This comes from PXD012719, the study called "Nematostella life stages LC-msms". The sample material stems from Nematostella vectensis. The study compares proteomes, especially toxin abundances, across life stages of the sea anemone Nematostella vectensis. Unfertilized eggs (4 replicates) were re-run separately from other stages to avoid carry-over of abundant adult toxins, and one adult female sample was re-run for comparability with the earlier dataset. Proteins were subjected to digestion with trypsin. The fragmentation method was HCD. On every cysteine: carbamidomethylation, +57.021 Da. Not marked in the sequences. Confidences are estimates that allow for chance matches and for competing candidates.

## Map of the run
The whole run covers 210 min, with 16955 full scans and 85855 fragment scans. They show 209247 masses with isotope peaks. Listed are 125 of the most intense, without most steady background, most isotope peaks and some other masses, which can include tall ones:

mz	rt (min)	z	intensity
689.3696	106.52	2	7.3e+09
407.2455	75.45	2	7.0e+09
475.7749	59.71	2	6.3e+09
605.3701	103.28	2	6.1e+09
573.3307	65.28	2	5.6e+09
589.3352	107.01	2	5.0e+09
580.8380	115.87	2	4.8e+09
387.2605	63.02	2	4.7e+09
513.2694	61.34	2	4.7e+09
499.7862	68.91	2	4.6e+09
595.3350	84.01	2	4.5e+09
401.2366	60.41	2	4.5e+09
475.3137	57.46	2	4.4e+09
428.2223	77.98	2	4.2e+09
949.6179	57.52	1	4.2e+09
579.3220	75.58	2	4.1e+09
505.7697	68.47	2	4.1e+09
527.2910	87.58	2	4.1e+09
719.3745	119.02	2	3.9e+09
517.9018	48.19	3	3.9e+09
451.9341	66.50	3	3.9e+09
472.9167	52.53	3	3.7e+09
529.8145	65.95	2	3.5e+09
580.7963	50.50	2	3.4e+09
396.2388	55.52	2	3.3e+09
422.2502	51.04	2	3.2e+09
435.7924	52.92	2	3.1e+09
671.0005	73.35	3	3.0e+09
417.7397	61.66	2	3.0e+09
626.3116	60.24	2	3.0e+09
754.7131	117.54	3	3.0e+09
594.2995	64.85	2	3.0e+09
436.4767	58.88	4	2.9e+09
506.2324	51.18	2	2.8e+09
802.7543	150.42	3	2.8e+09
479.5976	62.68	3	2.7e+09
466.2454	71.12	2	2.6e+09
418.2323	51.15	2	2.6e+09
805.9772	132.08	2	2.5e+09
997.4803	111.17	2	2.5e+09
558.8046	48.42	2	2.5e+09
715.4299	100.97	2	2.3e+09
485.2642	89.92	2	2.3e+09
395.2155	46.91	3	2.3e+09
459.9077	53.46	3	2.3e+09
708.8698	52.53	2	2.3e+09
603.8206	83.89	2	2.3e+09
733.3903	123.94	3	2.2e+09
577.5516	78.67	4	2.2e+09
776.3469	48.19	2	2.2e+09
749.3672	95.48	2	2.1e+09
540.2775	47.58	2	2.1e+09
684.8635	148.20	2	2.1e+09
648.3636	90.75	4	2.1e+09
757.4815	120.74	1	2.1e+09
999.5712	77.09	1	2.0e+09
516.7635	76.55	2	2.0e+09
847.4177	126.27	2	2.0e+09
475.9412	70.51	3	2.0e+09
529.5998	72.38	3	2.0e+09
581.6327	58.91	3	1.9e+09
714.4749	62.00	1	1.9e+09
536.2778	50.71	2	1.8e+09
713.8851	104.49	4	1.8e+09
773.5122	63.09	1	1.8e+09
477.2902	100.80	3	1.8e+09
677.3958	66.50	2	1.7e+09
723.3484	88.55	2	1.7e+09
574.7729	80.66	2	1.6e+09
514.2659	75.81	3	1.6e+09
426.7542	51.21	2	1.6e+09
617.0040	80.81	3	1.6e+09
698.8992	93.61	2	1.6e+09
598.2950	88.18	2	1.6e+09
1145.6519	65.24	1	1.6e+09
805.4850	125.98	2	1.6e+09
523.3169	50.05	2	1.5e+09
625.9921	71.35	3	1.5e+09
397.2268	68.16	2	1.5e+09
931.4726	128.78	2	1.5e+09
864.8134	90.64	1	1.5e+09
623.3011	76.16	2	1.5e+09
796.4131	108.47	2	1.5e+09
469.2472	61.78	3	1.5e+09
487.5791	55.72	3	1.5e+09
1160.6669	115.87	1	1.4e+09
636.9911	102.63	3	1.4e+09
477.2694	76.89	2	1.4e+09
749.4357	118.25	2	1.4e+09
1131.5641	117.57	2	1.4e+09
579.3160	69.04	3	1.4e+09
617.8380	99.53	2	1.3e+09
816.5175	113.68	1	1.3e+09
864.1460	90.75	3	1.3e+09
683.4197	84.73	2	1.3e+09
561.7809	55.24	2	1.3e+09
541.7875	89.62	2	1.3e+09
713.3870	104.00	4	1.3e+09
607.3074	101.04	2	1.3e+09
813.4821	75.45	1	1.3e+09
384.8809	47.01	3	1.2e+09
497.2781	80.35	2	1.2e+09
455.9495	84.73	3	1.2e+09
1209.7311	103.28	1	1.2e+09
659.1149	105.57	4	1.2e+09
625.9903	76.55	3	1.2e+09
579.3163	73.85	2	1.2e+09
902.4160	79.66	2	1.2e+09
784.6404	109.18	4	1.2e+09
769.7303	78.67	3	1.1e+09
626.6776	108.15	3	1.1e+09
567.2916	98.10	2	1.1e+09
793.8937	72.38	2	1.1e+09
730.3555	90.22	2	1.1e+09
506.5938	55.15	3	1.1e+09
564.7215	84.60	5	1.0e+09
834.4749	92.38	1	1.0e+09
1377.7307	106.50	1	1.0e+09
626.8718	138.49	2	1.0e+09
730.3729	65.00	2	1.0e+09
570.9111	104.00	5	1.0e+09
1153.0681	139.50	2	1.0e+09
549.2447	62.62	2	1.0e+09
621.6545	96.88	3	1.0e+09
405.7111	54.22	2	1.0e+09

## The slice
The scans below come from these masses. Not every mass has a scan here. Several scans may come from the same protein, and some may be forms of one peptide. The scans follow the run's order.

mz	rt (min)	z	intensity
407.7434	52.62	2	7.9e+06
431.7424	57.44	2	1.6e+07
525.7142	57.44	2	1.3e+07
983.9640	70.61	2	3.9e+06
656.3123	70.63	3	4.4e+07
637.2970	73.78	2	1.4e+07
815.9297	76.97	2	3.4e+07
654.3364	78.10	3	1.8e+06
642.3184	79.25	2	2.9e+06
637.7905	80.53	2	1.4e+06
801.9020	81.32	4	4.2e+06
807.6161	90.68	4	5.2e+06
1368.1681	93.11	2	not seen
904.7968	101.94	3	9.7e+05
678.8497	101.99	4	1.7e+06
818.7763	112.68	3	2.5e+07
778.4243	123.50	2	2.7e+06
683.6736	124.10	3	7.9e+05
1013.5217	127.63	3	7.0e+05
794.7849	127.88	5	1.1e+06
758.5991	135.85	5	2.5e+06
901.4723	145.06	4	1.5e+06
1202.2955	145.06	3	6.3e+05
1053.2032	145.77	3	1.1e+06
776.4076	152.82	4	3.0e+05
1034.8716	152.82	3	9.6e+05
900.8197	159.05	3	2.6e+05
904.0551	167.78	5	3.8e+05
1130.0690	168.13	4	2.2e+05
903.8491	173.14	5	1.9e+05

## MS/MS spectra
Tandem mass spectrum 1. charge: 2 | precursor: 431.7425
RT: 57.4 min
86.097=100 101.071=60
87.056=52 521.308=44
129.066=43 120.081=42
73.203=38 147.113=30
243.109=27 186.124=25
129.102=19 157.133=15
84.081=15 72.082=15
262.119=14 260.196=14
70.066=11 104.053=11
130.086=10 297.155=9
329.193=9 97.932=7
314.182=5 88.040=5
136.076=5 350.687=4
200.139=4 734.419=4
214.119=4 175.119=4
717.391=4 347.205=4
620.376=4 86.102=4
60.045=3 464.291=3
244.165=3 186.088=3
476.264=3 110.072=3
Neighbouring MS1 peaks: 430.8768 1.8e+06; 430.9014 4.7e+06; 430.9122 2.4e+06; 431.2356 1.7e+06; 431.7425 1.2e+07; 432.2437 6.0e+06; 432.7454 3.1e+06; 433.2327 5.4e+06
Best candidate: GANVGGFIK (firm, 99%)
Annotated peaks: 72.082 (V immonium), 84.081 (K-NH3 immonium), 86.097 (L/I immonium), 87.056 (N immonium), 101.071 (a2), 120.081 (F immonium), 129.066 (b2), 129.102 (y1-H2O), 130.086 (y1-NH3), 147.113 (y1), 186.088 (internal-AN), 186.124 (internal-NV-CO), 214.119 (internal-NV), 243.109 (b3), 260.196 (y2), 262.119 (internal-GGF), 464.291 (y4), 521.308 (y5), 620.376 (y6), 717.391 (y7-NH3), 734.419 (y7)

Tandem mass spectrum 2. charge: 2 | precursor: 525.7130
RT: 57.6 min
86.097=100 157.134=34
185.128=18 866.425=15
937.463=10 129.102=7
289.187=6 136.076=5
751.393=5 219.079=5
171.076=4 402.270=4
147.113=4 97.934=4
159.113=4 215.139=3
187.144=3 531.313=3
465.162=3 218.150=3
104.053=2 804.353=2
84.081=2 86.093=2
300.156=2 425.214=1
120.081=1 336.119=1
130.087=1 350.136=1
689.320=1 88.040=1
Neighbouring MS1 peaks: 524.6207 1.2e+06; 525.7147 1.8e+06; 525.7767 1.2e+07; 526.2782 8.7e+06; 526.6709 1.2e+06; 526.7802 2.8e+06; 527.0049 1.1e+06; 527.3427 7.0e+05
Best candidate: DMDTYSYR (good, 90%)
Annotated peaks: 88.040 (a1), 104.053 (M immonium), 136.076 (Y immonium), 219.079 (a2), 425.214 (y3), 689.320 (y5), 804.353 (y6)
Probable second peptide in the scan: IADGYELAAK (2+, m/z 525.78): 147.113 (y1), 185.128 (b2), 218.150 (y2), 289.187 (y3), 300.156 (b3), 402.270 (y4), 531.313 (y5), 866.425 (y8), 937.463 (y9)

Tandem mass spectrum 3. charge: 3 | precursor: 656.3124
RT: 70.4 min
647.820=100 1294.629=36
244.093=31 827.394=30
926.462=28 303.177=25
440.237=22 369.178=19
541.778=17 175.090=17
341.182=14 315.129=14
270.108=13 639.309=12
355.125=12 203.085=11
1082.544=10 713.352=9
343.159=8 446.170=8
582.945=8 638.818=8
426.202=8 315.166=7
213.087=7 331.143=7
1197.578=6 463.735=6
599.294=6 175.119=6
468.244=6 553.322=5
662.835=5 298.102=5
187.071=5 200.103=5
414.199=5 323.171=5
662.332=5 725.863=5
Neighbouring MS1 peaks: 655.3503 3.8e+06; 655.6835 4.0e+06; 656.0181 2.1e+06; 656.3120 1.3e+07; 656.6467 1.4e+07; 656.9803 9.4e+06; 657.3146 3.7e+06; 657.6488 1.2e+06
Best candidate: MAQDAGVPDGVVNCIHGAR (firm, 99%)
Annotated peaks: 175.090 (a2), 175.119 (y1), 187.071 (internal-DA), 200.103 (internal-AQ), 203.085 (b2), 213.087 (internal-PD), 244.093 (internal-QD), 270.108 (internal-PDG), 303.177 (y3), 315.129 (internal-AQD), 331.143 (b3), 343.159 (internal-DAGV), 369.178 (internal-GVPD), 414.199 (y7^2), 440.237 (y4), 446.170 (b4), 463.735 (y8^2), 468.244 (internal-PDGVV), 541.778 (y10^2), 553.322 (y5), 599.294 (y11^2), 638.818 (y12-H2O^2), 639.309 (y12-NH3^2), 647.820 (y12^2), 713.352 (y6), 725.863 (y14^2), 827.394 (y7), 926.462 (y8), 1082.544 (y10), 1197.578 (y11), 1294.629 (y12)

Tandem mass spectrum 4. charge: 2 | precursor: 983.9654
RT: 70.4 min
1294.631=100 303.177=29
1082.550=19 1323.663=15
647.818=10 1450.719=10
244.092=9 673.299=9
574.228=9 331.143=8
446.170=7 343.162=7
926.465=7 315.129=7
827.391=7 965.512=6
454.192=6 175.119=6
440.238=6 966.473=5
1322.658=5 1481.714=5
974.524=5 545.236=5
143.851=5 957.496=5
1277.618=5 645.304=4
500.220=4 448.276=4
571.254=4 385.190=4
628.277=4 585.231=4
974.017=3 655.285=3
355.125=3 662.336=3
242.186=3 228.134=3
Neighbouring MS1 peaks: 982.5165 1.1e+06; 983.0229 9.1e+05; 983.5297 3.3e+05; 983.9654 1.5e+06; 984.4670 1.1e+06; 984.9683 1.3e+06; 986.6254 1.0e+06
Same neutral mass as scan 3, in a different charge state and at about the same time. Shared peaks include that scan's y1, y3, y4, y7, y8, y10, y12 and y12^2.
Best candidate: MAQDAGVPDGVVNCIHGAR (firm, 99%)
Annotated peaks: 175.119 (y1), 228.134 (internal-AGV), 244.092 (internal-QD), 303.177 (y3), 315.129 (internal-AQD), 331.143 (b3), 343.162 (internal-DAGV), 440.238 (y4), 446.170 (b4), 574.228 (b6), 645.304 (a7), 647.818 (y12^2), 655.285 (b7-H2O), 673.299 (b7), 827.391 (y7), 926.465 (y8), 1082.550 (y10), 1294.631 (y12), 1450.719 (y14)

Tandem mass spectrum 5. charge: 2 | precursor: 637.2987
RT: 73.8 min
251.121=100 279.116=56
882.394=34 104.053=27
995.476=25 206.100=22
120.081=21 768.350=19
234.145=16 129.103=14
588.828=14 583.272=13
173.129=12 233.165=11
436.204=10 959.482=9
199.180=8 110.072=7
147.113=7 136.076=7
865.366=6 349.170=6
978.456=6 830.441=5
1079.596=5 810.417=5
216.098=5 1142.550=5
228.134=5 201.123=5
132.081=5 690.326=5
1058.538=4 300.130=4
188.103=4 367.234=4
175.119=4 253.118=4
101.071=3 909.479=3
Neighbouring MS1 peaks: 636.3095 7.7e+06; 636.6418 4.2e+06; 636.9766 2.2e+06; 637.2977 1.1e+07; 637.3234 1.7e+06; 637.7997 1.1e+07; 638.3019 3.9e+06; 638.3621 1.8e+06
Best candidate: MFINGQFSDSK (firm, 99%)
Annotated peaks: 101.071 (Q immonium), 104.053 (M immonium), 120.081 (F immonium), 129.103 (y1-H2O), 147.113 (y1), 228.134 (internal-IN), 234.145 (y2), 251.121 (a2), 279.116 (b2), 300.130 (internal-NGQ), 349.170 (y3), 436.204 (y4), 583.272 (y5), 768.350 (y7), 865.366 (y8-NH3), 882.394 (y8), 978.456 (y9-NH3), 995.476 (y9), 1142.550 (y10)

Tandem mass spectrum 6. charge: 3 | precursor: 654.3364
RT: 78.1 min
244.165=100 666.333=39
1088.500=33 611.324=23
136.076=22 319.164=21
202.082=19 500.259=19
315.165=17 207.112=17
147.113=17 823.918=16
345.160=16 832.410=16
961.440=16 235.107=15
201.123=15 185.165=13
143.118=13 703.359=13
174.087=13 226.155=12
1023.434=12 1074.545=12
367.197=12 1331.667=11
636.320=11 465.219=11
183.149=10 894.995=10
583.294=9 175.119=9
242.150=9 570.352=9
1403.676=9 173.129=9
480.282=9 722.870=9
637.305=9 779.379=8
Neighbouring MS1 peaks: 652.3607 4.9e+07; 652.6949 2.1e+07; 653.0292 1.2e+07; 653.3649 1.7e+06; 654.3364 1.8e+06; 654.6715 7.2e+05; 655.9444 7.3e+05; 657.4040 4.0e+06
Best candidate: NSLTTLPLGGGKGGSDFDPK (good, 90%)
Annotated peaks: 147.113 (y1), 174.087 (a2), 202.082 (b2), 226.155 (y2-H2O), 244.165 (y2), 315.165 (b3), 666.333 (y14^2), 722.870 (y15^2), 823.918 (y17^2), 1331.667 (y14)

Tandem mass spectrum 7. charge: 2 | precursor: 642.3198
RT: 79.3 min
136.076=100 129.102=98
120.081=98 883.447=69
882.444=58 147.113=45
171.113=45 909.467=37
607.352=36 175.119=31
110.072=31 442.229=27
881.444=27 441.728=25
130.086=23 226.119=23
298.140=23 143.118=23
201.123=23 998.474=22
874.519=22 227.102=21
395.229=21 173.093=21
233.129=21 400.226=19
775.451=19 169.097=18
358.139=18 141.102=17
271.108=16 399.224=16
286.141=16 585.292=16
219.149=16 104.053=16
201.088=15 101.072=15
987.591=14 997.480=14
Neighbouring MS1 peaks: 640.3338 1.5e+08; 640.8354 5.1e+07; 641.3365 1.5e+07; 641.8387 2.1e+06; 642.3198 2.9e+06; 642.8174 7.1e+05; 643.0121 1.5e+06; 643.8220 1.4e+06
Best candidate: NPYGN[Deamidated]GTAIFTK (tentative, 55%)
Annotated peaks: 120.081 (F immonium), 129.102 (y1-H2O), 130.086 (y1-NH3), 136.076 (Y immonium), 147.113 (y1), 358.139 (b3-NH3), 395.229 (y3), 585.292 (y11^2), 909.467 (y9)

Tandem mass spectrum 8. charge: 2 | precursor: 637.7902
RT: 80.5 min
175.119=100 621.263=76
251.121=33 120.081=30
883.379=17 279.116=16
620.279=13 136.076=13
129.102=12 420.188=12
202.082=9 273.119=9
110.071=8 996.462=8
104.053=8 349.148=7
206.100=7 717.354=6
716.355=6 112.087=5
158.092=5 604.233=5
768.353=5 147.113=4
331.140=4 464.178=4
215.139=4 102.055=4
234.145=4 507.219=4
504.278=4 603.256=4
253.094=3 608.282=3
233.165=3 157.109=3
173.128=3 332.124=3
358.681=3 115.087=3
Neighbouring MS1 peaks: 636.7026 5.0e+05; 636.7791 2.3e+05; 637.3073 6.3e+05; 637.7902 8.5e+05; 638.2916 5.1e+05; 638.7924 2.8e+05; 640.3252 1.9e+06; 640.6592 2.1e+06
Against scan 5, the neutral mass is about 0.98 Da heavier. Recurring here: scan 5's b2, y1, y2 and y7. Shifted by that mass: scan 5's y8 to 883.379, y9 to 996.462.
Best candidate: MFIN[Deamidated]GQFSDSK (good, 90%)
Annotated peaks: 104.053 (M immonium), 120.081 (F immonium), 129.102 (y1-H2O), 147.113 (y1), 234.145 (y2), 251.121 (a2), 279.116 (b2), 420.188 (internal-GQFS), 768.353 (y7), 883.379 (y8), 996.462 (y9)

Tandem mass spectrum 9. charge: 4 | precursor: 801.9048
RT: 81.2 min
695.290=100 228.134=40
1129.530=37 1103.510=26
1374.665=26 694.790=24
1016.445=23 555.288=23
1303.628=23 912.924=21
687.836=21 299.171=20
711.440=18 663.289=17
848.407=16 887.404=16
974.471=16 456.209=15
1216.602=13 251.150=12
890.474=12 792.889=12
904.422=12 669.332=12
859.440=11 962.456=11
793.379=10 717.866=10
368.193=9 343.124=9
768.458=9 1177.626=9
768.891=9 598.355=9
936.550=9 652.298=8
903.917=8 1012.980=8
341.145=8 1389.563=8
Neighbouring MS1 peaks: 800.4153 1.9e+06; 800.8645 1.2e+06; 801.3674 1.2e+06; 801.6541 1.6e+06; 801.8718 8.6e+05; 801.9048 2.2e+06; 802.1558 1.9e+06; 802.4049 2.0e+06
Best candidate: KVQELLGPADQTVECTGAESSIHTGIYATK at M+1 (good, 90%)
Annotated peaks: 341.145 (internal-GPAD), 598.355 (b5), 711.440 (b6), 717.866 (y14^2), 768.458 (b7), 848.407 (y16^2), 890.474 (y8), 903.917 (y17-H2O^2), 904.422 (y17-NH3^2), 912.924 (y17^2), 936.550 (b9), 962.456 (y18^2), 1012.980 (y19^2), 1177.626 (y11), 1303.628 (y25^2)

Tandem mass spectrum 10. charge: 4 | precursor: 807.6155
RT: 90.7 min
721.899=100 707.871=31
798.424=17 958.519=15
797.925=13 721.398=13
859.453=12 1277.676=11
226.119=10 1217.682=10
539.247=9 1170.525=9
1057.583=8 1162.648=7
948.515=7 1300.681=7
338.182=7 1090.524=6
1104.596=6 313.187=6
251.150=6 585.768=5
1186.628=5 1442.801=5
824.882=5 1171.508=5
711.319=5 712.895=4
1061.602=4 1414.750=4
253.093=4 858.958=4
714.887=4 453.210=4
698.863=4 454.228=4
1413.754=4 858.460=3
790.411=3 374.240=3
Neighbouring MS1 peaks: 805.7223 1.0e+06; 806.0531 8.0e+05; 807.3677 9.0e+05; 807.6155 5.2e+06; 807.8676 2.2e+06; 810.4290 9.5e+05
Best candidate: LHDIMENIHGTCVQYGTSPDGDYVDYVK at M+1 (tentative, 60%)
Annotated peaks: 251.150 (b2), 338.182 (a3), 585.768 (y10^2), 711.319 (b12^2), 824.882 (b14^2), 1170.525 (y10)

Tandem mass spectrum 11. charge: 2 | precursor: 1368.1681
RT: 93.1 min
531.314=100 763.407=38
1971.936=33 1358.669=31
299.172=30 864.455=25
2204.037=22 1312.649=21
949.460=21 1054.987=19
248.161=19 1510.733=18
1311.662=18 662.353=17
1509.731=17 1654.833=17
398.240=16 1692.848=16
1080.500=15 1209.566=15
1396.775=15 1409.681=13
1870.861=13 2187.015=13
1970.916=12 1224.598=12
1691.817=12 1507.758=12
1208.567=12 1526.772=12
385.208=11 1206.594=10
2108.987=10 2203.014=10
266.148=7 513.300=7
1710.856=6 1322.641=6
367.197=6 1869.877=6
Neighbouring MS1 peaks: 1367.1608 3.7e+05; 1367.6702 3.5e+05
Best candidate: GLQVVEHTCSITSLQMGETMPSVTK at M+2 (good, 95%)
Annotated peaks: 248.161 (y2), 299.172 (b3), 385.208 (internal-PSVT), 398.240 (b4), 513.300 (y5-H2O), 531.314 (y5), 662.353 (y6), 763.407 (b7), 864.455 (b8), 949.460 (y9), 1080.500 (y10), 1206.594 (b11-H2O), 1208.567 (y11), 1209.566 (y22-NH3^2), 1224.598 (b11), 1358.669 (precursor-NH3^2), 1507.758 (b14-H2O), 1509.731 (y14), 1510.733 (y14 13C), 1691.817 (y16-H2O), 1869.877 (y17), 1970.916 (b18), 2203.014 (b20)

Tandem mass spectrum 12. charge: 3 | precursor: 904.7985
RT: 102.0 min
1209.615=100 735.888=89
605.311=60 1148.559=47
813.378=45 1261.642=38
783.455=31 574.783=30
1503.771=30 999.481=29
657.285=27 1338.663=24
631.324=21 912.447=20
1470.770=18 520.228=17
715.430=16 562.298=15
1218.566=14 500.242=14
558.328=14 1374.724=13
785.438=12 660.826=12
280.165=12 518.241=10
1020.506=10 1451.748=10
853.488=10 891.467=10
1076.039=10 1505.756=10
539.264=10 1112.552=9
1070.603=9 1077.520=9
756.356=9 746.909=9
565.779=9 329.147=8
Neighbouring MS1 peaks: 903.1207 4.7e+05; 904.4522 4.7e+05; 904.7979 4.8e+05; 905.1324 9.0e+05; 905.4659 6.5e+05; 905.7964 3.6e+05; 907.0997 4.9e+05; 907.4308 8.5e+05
Best candidate: LPDHVSLEEGALLEPLSVGVHACNR (firm, 99%)
Annotated peaks: 329.147 (y5^2), 500.242 (y9^2), 520.228 (y4), 539.264 (b10^2), 562.298 (b5), 565.779 (b11-H2O^2), 574.783 (b11^2), 605.311 (y11^2), 631.324 (b12^2), 657.285 (y5), 660.826 (y12-H2O^2), 756.356 (y6), 813.378 (y7), 912.447 (y8), 999.481 (y9), 1020.506 (b9), 1076.039 (y20^2), 1077.520 (b10), 1112.552 (y10), 1148.559 (b11), 1209.615 (y11), 1261.642 (b12), 1338.663 (y12), 1374.724 (b13), 1451.748 (y13), 1503.771 (b14)

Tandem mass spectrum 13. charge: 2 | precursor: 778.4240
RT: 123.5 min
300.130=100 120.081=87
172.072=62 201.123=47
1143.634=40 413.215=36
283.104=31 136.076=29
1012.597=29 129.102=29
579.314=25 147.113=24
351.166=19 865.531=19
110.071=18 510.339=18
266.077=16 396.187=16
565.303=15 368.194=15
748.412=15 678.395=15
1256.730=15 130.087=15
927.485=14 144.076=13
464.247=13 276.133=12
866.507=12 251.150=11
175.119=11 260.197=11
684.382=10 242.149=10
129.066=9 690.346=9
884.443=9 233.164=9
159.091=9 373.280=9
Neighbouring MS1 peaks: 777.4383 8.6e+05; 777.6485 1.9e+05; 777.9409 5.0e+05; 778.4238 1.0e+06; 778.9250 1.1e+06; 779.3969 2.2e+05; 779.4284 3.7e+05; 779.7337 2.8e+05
Best candidate: [Carbamyl]-QQIMFNLQHLIK (good, 85%)
Annotated peaks: 110.071 (H immonium), 120.081 (F immonium), 129.102 (y1-H2O), 130.087 (y1-NH3), 144.076 (a1), 147.113 (y1), 172.072 (b1), 242.149 (internal-QI), 251.150 (internal-HL), 260.197 (y2), 283.104 (b2-NH3), 300.130 (b2), 373.280 (y3), 396.187 (b3-NH3), 413.215 (b3), 510.339 (y4), 684.382 (y11-NH3^2), 865.531 (y7), 1012.597 (y8), 1143.634 (y9), 1256.730 (y10)

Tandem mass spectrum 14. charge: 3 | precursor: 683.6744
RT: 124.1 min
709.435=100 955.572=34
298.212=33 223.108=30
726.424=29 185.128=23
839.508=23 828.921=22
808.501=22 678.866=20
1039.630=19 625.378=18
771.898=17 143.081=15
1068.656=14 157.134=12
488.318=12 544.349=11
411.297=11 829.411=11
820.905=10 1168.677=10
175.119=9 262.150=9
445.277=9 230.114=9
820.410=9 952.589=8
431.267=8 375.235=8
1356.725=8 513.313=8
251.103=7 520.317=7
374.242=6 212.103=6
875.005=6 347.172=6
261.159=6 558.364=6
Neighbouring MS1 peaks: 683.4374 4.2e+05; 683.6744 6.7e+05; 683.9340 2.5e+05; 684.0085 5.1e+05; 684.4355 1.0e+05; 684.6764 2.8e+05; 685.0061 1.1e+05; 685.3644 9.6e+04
Best candidate: AASYNGEGMESLLTHLLSR (firm, 99%)
Annotated peaks: 143.081 (b2), 175.119 (y1), 212.103 (b3-H2O), 223.108 (internal-SY-CO), 230.114 (b3), 251.103 (internal-SY), 262.150 (y2), 375.235 (y3), 488.318 (y4), 520.317 (y9^2), 625.378 (y5), 678.866 (y12^2), 726.424 (y6), 771.898 (y14^2), 820.410 (y15-NH3^2), 820.905 (y15-NH3^2 13C), 828.921 (y15^2), 839.508 (y7), 952.589 (y8), 1039.630 (y9), 1168.677 (y10), 1356.725 (y12)

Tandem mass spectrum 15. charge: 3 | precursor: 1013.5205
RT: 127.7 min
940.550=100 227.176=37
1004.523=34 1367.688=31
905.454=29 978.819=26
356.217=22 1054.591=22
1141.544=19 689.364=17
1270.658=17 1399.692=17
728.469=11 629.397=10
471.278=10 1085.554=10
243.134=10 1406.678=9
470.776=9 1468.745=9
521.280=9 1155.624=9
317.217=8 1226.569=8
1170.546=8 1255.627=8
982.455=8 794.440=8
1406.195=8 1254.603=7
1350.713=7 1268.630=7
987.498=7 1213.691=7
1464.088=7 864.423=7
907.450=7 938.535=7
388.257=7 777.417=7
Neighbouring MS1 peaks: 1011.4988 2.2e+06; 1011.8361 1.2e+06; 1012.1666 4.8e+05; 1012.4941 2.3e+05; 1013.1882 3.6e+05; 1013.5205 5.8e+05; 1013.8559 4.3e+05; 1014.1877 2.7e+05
Best candidate: IIELESTMDHVVTGLEDTNPDVQLAAVK at M+1 (firm, 99%)
Annotated peaks: 227.176 (b2), 243.134 (internal-IE), 317.217 (y3), 356.217 (b3), 388.257 (y4), 470.776 (y9^2), 471.278 (y9^2 13C), 629.397 (y6), 728.469 (y7), 940.550 (y9), 1054.591 (y10), 1155.624 (y11), 1268.630 (b11), 1270.658 (y12), 1367.688 (b12), 1399.692 (y13), 1406.195 (y26^2), 1468.745 (b13)

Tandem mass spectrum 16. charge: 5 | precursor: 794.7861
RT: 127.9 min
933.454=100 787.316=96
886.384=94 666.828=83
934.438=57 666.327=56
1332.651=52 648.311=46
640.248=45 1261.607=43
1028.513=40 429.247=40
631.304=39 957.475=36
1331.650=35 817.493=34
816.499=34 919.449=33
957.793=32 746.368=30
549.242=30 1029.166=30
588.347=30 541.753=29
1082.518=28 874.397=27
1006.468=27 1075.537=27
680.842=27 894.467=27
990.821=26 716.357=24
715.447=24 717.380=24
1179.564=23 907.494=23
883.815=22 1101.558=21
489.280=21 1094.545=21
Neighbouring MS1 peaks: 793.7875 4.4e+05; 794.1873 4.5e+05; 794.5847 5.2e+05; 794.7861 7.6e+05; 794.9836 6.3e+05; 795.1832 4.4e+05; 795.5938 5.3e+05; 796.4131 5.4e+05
Best candidate: HGCIGDFVLTAPMVLGHESSGVICAVGEGVSDLKEGDR at M+1 (good, 90%)
Annotated peaks: 541.753 (b10-H2O^2), 631.304 (y12^2), 640.248 (b6), 680.842 (y13^2), 716.357 (y14^2), 717.380 (y6), 787.316 (b7), 886.384 (b8), 919.449 (y8), 933.454 (y27^3), 990.821 (y29^3), 1028.513 (y30^3), 1075.537 (y10), 1082.518 (y21^2), 1179.564 (y23^2), 1261.607 (y12)

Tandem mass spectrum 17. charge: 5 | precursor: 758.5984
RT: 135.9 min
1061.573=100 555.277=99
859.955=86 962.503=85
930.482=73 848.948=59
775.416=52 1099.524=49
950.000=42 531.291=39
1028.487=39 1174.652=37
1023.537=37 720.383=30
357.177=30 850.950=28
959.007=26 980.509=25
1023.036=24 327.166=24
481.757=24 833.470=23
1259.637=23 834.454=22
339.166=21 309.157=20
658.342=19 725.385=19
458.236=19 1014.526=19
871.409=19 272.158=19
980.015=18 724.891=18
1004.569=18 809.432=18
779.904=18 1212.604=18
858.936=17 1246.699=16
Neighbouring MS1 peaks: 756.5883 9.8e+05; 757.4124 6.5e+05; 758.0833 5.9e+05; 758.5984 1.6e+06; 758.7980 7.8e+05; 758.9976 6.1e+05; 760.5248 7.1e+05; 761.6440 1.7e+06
Best candidate: SALWGGSLLRPEATGYGLVYFTAEMLATKGDSLKGK at M+1 (good, 90%)
Annotated peaks: 272.158 (b3), 458.236 (b4), 720.383 (b14^2), 724.891 (y14^2), 775.416 (y15^2), 848.948 (y16^2), 858.936 (b17^2), 930.482 (y17^2), 980.015 (y18^2), 980.509 (y18^2 13C), 1004.569 (y10)

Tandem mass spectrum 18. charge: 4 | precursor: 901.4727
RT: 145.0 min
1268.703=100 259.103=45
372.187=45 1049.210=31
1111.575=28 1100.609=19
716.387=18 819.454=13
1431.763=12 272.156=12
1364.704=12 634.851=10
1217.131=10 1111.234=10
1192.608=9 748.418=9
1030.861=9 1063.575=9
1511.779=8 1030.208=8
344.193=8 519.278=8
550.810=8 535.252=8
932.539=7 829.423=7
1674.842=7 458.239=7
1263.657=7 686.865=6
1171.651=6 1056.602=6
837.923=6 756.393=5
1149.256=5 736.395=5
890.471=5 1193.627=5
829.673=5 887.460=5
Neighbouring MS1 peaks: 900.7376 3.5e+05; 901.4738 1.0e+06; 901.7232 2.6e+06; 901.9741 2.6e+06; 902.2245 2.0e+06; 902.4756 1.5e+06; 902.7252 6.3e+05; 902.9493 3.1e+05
Best candidate: SALWGGSLLRPEATGYGLVYFTAEMLATKGDSLK (good, 90%)
Annotated peaks: 272.156 (b3), 458.239 (b4), 519.278 (y5), 748.418 (y7), 756.393 (y14^2), 819.454 (y8), 829.423 (y15-NH3^2), 837.923 (y15^2), 887.460 (y16^2), 932.539 (y9), 1030.208 (y29^3), 1049.210 (y30^3), 1063.575 (y10), 1111.234 (y31^3), 1111.575 (b21-NH3^2), 1192.608 (y11), 1263.657 (y12), 1364.704 (y13), 1511.779 (y14), 1674.842 (y15)

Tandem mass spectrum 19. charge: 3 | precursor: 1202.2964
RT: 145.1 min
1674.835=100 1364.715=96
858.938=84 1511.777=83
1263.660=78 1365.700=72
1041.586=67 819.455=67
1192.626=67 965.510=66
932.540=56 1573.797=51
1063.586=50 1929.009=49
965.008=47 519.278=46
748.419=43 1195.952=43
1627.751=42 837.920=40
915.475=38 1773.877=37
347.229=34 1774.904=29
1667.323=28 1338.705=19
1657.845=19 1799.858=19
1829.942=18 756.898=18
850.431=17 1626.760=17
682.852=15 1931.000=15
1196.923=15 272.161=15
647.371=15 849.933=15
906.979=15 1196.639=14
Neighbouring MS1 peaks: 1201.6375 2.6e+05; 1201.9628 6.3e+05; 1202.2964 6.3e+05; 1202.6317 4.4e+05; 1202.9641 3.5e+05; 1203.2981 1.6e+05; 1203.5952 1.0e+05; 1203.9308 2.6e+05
Best candidate: SALWGGSLLRPEATGYGLVYFTAEMLATKGDSLK at M+2 (firm, 99%)
Annotated peaks: 272.161 (b3), 347.229 (y3), 519.278 (y5), 647.371 (y6), 682.852 (y13^2), 748.419 (y7), 819.455 (y8), 837.920 (y15^2), 849.933 (b17-H2O^2), 850.431 (b17-NH3^2), 858.938 (b17^2), 906.979 (b18-NH3^2), 915.475 (b18^2), 932.540 (y9), 965.008 (b19^2), 965.510 (b19^2 13C), 1041.586 (b10), 1063.586 (y10), 1192.626 (y11), 1195.952 (precursor-NH3^3), 1263.660 (y12), 1338.705 (b13), 1364.715 (y13), 1511.777 (y14), 1674.835 (y15), 1773.877 (y16), 1829.942 (b18), 1929.009 (b19)

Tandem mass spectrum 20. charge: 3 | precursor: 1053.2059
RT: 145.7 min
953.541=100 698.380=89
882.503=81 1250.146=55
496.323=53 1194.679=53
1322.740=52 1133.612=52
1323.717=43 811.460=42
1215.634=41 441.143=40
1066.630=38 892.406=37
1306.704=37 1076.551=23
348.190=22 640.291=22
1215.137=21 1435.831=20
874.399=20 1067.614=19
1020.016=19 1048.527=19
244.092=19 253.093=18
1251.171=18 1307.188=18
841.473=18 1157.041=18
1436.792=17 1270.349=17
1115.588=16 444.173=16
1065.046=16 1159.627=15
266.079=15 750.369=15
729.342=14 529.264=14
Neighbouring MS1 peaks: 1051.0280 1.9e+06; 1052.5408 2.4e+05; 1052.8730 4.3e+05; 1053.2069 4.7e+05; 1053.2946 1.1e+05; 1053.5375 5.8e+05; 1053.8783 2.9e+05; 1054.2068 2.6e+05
Best candidate: AEGGETLAYLIEEDTELQQLAAISDHLVK at M+1 (firm, 99%)
Annotated peaks: 244.092 (internal-EGG), 253.093 (internal-DH), 348.190 (internal-LAY), 444.173 (b5), 496.323 (y4), 640.291 (b7-H2O), 698.380 (y6), 729.342 (b8), 811.460 (y7), 874.399 (b9-H2O), 882.503 (y8), 892.406 (b9), 953.541 (y9), 1020.016 (y18^2), 1066.630 (y10), 1076.551 (y19^2), 1194.679 (y11), 1250.146 (y22^2), 1306.704 (y23^2), 1322.740 (y12), 1435.831 (y13)

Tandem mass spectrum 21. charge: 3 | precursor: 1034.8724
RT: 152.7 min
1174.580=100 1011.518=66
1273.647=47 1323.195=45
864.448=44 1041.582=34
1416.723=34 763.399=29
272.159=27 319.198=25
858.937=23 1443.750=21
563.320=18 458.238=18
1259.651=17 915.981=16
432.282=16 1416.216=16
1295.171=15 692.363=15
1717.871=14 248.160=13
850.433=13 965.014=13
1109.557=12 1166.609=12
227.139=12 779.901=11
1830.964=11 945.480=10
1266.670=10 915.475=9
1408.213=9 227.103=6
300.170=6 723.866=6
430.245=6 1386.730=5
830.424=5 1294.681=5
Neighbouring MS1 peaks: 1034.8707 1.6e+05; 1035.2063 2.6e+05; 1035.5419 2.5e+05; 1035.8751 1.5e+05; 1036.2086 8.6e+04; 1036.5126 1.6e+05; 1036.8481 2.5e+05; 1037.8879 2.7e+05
Against scan 18, this peptide measures about 500.27 Da lighter. The peaks in common include scan 18's b3 and b4. Moved by the same mass: scan 18's y9 to 432.282 (y4 here), y10 to 563.320 (y5 here), y12 to 763.399 (y7 here), y13 to 864.448 (y8 here), y14 to 1011.518 (y9 here).
Best candidate: SALWGGSLLRPEATGYGLVYFTAEMLATK (firm, 99%)
Annotated peaks: 227.103 (internal-PE), 248.160 (y2), 272.159 (b3), 300.170 (internal-LW), 319.198 (y3), 430.245 (a4), 432.282 (y4), 458.238 (b4), 563.320 (y5), 692.363 (y6), 763.399 (y7), 830.424 (b16^2), 850.433 (b17-NH3^2), 858.937 (b17^2), 864.448 (y8), 915.475 (b18^2), 915.981 (b18^2 13C), 965.014 (b19^2), 1011.518 (y9), 1041.582 (b10), 1109.557 (y20^2), 1174.580 (y10), 1273.647 (y11), 1294.681 (y24^2), 1295.171 (y24^2 13C), 1323.195 (y25^2), 1386.730 (y12), 1416.216 (y26^2), 1416.723 (y26^2 13C), 1443.750 (y13)

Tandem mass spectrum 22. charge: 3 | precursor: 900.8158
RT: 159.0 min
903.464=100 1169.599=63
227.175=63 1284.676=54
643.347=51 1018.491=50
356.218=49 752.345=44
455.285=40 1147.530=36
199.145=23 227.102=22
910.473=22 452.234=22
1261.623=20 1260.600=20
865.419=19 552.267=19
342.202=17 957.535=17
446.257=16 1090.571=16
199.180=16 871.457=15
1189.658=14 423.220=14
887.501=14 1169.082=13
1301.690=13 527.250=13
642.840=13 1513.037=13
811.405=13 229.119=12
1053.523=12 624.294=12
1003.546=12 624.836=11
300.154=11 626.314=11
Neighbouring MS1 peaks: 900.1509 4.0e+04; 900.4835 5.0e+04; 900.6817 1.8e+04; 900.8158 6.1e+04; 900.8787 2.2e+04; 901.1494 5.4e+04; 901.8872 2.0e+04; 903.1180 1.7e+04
Best candidate: ILEVLGPTQLFNLLEDPDTNVVMK at M+2 (tentative, 55%) or ILEVLGPTQLFN[Deamidated]LLEDPDTNVVMK at M+1 (speculative, 25%) or ILEVLGPTQ[Deamidated]LFNLLEDPDTNVVMK at M+1 (speculative, 5%)
The 1 Da shift has two readings: isotope or deamidation.
Annotated peaks, taking the likeliest candidate: 199.145 (internal-VV), 199.180 (a2), 227.175 (b2), 229.119 (internal-EV), 342.202 (internal-LEV), 356.218 (b3), 452.234 (y8^2), 455.285 (b4), 527.250 (internal-PDTNV), 626.314 (internal-PDTNVV), 903.464 (y8), 1018.491 (y9), 1147.530 (y10), 1260.600 (y11), 1284.676 (y23-NH3^2)

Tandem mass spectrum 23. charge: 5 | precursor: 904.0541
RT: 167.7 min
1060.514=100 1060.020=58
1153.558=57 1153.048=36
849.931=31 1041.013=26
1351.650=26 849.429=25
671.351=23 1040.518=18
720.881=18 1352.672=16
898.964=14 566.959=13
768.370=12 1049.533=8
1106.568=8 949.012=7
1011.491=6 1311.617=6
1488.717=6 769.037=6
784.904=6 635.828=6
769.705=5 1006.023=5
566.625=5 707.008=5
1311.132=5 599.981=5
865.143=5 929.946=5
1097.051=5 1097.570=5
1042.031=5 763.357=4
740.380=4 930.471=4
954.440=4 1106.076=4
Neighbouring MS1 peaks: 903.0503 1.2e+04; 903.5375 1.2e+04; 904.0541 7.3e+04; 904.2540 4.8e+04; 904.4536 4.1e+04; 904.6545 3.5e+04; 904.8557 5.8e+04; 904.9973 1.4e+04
Best candidate: RKNPGEAEFLQAVQEVVDSIWPYLQEHPEYFNANILDR at M+1 (good, 90%)
Annotated peaks: 566.625 (b15^3), 566.959 (b15^3 13C), 635.828 (b11^2), 671.351 (b12^2), 707.008 (y17^3), 720.881 (b13^2), 768.370 (internal-PYLQEH), 769.037 (y18^3), 784.904 (b14^2), 849.429 (b15^2), 849.931 (b15^2 13C), 898.964 (b16^2), 929.946 (y15^2), 1006.023 (b18^2), 1011.491 (y16^2), 1040.518 (b19-H2O^2), 1041.013 (b19-NH3^2), 1049.533 (b19^2), 1060.020 (y17^2), 1060.514 (y17^2 13C), 1097.051 (b20-H2O^2), 1097.570 (b20-NH3^2), 1106.076 (b20^2), 1153.048 (y18^2), 1153.558 (y18^2 13C), 1351.650 (y11), 1488.717 (y12)

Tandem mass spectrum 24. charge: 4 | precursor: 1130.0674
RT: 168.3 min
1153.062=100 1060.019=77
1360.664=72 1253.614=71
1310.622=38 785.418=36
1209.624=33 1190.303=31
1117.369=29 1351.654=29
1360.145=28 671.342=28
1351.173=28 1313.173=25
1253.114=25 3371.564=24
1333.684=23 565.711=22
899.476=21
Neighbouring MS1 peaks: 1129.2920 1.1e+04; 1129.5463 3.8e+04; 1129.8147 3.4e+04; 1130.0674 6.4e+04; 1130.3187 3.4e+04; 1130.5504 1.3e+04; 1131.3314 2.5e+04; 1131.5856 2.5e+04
Best candidate: RKNPGEAEFLQAVQEVVDSIWPYLQEHPEYFNANILDR at M+2 (tentative, 60%)
Annotated peaks: 671.342 (b12^2), 1060.019 (y17^2), 1153.062 (y18^2), 1253.114 (y20^2), 1253.614 (b11-NH3), 1310.622 (y21^2), 1351.173 (y22-H2O^2), 1351.654 (y11), 1360.145 (y22^2)

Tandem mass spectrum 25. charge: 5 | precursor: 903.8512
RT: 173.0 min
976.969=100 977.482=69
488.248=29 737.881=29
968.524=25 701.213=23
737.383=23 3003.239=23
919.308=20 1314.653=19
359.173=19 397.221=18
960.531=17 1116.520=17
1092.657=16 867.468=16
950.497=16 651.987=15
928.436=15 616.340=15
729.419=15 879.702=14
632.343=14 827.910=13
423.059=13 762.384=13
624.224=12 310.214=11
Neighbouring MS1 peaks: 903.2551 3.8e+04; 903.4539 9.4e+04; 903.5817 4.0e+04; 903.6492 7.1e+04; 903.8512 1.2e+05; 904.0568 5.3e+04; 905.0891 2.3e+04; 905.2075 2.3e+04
Best candidate: VPLGVCAGITPFNFPAMIPLWMFPMAMVCGNTYVIKPSER at M+3 (tentative, 50%) or VPLGVCAGITPFN[Deamidated]FPAMIPLWMFPMAMVCGNTYVIKPSER at M+2 (speculative, 5%)
The 1 Da shift has two readings: isotope or deamidation.
Annotated peaks, taking the likeliest candidate: 310.214 (b3), 359.173 (internal-PFN), 397.221 (internal-PLW), 488.248 (y4), 616.340 (y5), 632.343 (y11^2), 729.419 (y6), 867.468 (b9), 928.436 (y16^2), 950.497 (b10-H2O), 968.524 (b10), 976.969 (y17^2)

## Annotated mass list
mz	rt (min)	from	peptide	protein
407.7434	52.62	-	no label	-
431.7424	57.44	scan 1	GANVGGFIK	Glutamate dehydrogenase (A7RFX2)
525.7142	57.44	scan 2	DMDTYSYR	methylmalonate-semialdehyde dehydrogenase (CoA acylating) (A7RGP1)
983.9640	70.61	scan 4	MAQDAGVPDGVVNCIHGAR	methylmalonate-semialdehyde dehydrogenase (CoA acylating) (A7RGP1)
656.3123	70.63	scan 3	MAQDAGVPDGVVNCIHGAR	methylmalonate-semialdehyde dehydrogenase (CoA acylating) (A7RGP1)
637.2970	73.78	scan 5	MFINGQFSDSK	methylmalonate-semialdehyde dehydrogenase (CoA acylating) (A7RGP1)
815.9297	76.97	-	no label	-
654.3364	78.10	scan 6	NSLTTLPLGGGKGGSDFDPK	Glutamate dehydrogenase (A7RFX2)
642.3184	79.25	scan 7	NPYGN[Deamidated]GTAIFTK (uncertain)	methylmalonate-semialdehyde dehydrogenase (CoA acylating) (A7RGP1), if the peptide is right
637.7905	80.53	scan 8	MFIN[Deamidated]GQFSDSK	methylmalonate-semialdehyde dehydrogenase (CoA acylating) (A7RGP1)
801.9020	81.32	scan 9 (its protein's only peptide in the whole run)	KVQELLGPADQTVECTGAESSIHTGIYATK at M+1	Sorbitol dehydrogenase (A7SU04) (rests on one peptide)
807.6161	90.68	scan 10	LHDIMENIHGTCVQYGTSPDGDYVDYVK at M+1 (uncertain)	Glutamate dehydrogenase (A7RFX2), if the peptide is right
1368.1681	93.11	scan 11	GLQVVEHTCSITSLQMGETMPSVTK at M+2	methylmalonate-semialdehyde dehydrogenase (CoA acylating) (A7RGP1)
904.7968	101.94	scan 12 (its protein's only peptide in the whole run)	LPDHVSLEEGALLEPLSVGVHACNR	Sorbitol dehydrogenase (A7SU04) (rests on one peptide)
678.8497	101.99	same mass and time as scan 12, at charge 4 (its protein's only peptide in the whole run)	LPDHVSLEEGALLEPLSVGVHACNR	Sorbitol dehydrogenase (A7SU04) (rests on one peptide)
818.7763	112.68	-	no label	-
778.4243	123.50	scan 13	[Carbamyl]-QQIMFNLQHLIK	methylmalonate-semialdehyde dehydrogenase (CoA acylating) (A7RGP1)
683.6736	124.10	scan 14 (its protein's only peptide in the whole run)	AASYNGEGMESLLTHLLSR	Armadillo repeat-containing protein 8 (A7RRY8) (rests on one peptide)
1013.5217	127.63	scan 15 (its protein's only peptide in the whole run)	IIELESTMDHVVTGLEDTNPDVQLAAVK at M+1	Armadillo repeat-containing protein 8 (A7RRY8) (rests on one peptide)
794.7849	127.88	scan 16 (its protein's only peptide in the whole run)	HGCIGDFVLTAPMVLGHESSGVICAVGEGVSDLKEGDR at M+1	Sorbitol dehydrogenase (A7SU04) (rests on one peptide)
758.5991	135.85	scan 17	SALWGGSLLRPEATGYGLVYFTAEMLATKGDSLKGK at M+1	Glutamate dehydrogenase (A7RFX2)
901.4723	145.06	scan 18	SALWGGSLLRPEATGYGLVYFTAEMLATKGDSLK	Glutamate dehydrogenase (A7RFX2)
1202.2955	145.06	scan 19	SALWGGSLLRPEATGYGLVYFTAEMLATKGDSLK at M+2	Glutamate dehydrogenase (A7RFX2)
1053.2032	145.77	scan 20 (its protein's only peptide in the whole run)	AEGGETLAYLIEEDTELQQLAAISDHLVK at M+1	Armadillo repeat-containing protein 8 (A7RRY8) (rests on one peptide)
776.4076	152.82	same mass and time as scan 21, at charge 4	SALWGGSLLRPEATGYGLVYFTAEMLATK	Glutamate dehydrogenase (A7RFX2)
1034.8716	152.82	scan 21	SALWGGSLLRPEATGYGLVYFTAEMLATK	Glutamate dehydrogenase (A7RFX2)
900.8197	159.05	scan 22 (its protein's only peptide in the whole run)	ILEVLGPTQLFNLLEDPDTNVVMK at M+2 (uncertain)	Armadillo repeat-containing protein 8 (A7RRY8) (rests on one peptide)
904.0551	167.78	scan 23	RKNPGEAEFLQAVQEVVDSIWPYLQEHPEYFNANILDR at M+1	Glutamate dehydrogenase (A7RFX2)
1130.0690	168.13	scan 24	RKNPGEAEFLQAVQEVVDSIWPYLQEHPEYFNANILDR at M+2 (uncertain)	Glutamate dehydrogenase (A7RFX2), if the peptide is right
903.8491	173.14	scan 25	VPLGVCAGITPFNFPAMIPLWMFPMAMVCGNTYVIKPSER at M+3 (uncertain)	methylmalonate-semialdehyde dehydrogenase (CoA acylating) (A7RGP1), if the peptide is right

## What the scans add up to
- Scans 1, 6, 17, 18, 19, 21 and 23: 6 peptides of Glutamate dehydrogenase (NEMVEDRAFT_v1g227888, A7RFX2). These scans cover residues 22-59, 123-142, 204-239 and 436-444 of its 455 residues. Scans 10 and 24 may belong here too.
- Scans 2, 3, 4, 5, 8, 11 and 13: 5 peptides of methylmalonate-semialdehyde dehydrogenase (CoA acylating) (NEMVEDRAFT_v1g177644, A7RGP1). These scans cover residues 38-48, 98-109, 137-169 and 220-238 of its 530 residues. Scans 7 and 25 may belong here too.
- Scans 9, 12 and 16: 3 peptides of Sorbitol dehydrogenase (NEMVEDRAFT_v1g193535, A7SU04). These scans cover residues 16-53, 105-129 and 197-226 of its 316 residues.
- Scans 14, 15, 20 and 22: 4 peptides of Armadillo repeat-containing protein 8 (NEMVEDRAFT_v1g162089, A7RRY8). These scans cover residues 184-202, 255-283, 324-351 and 452-475 of its 503 residues.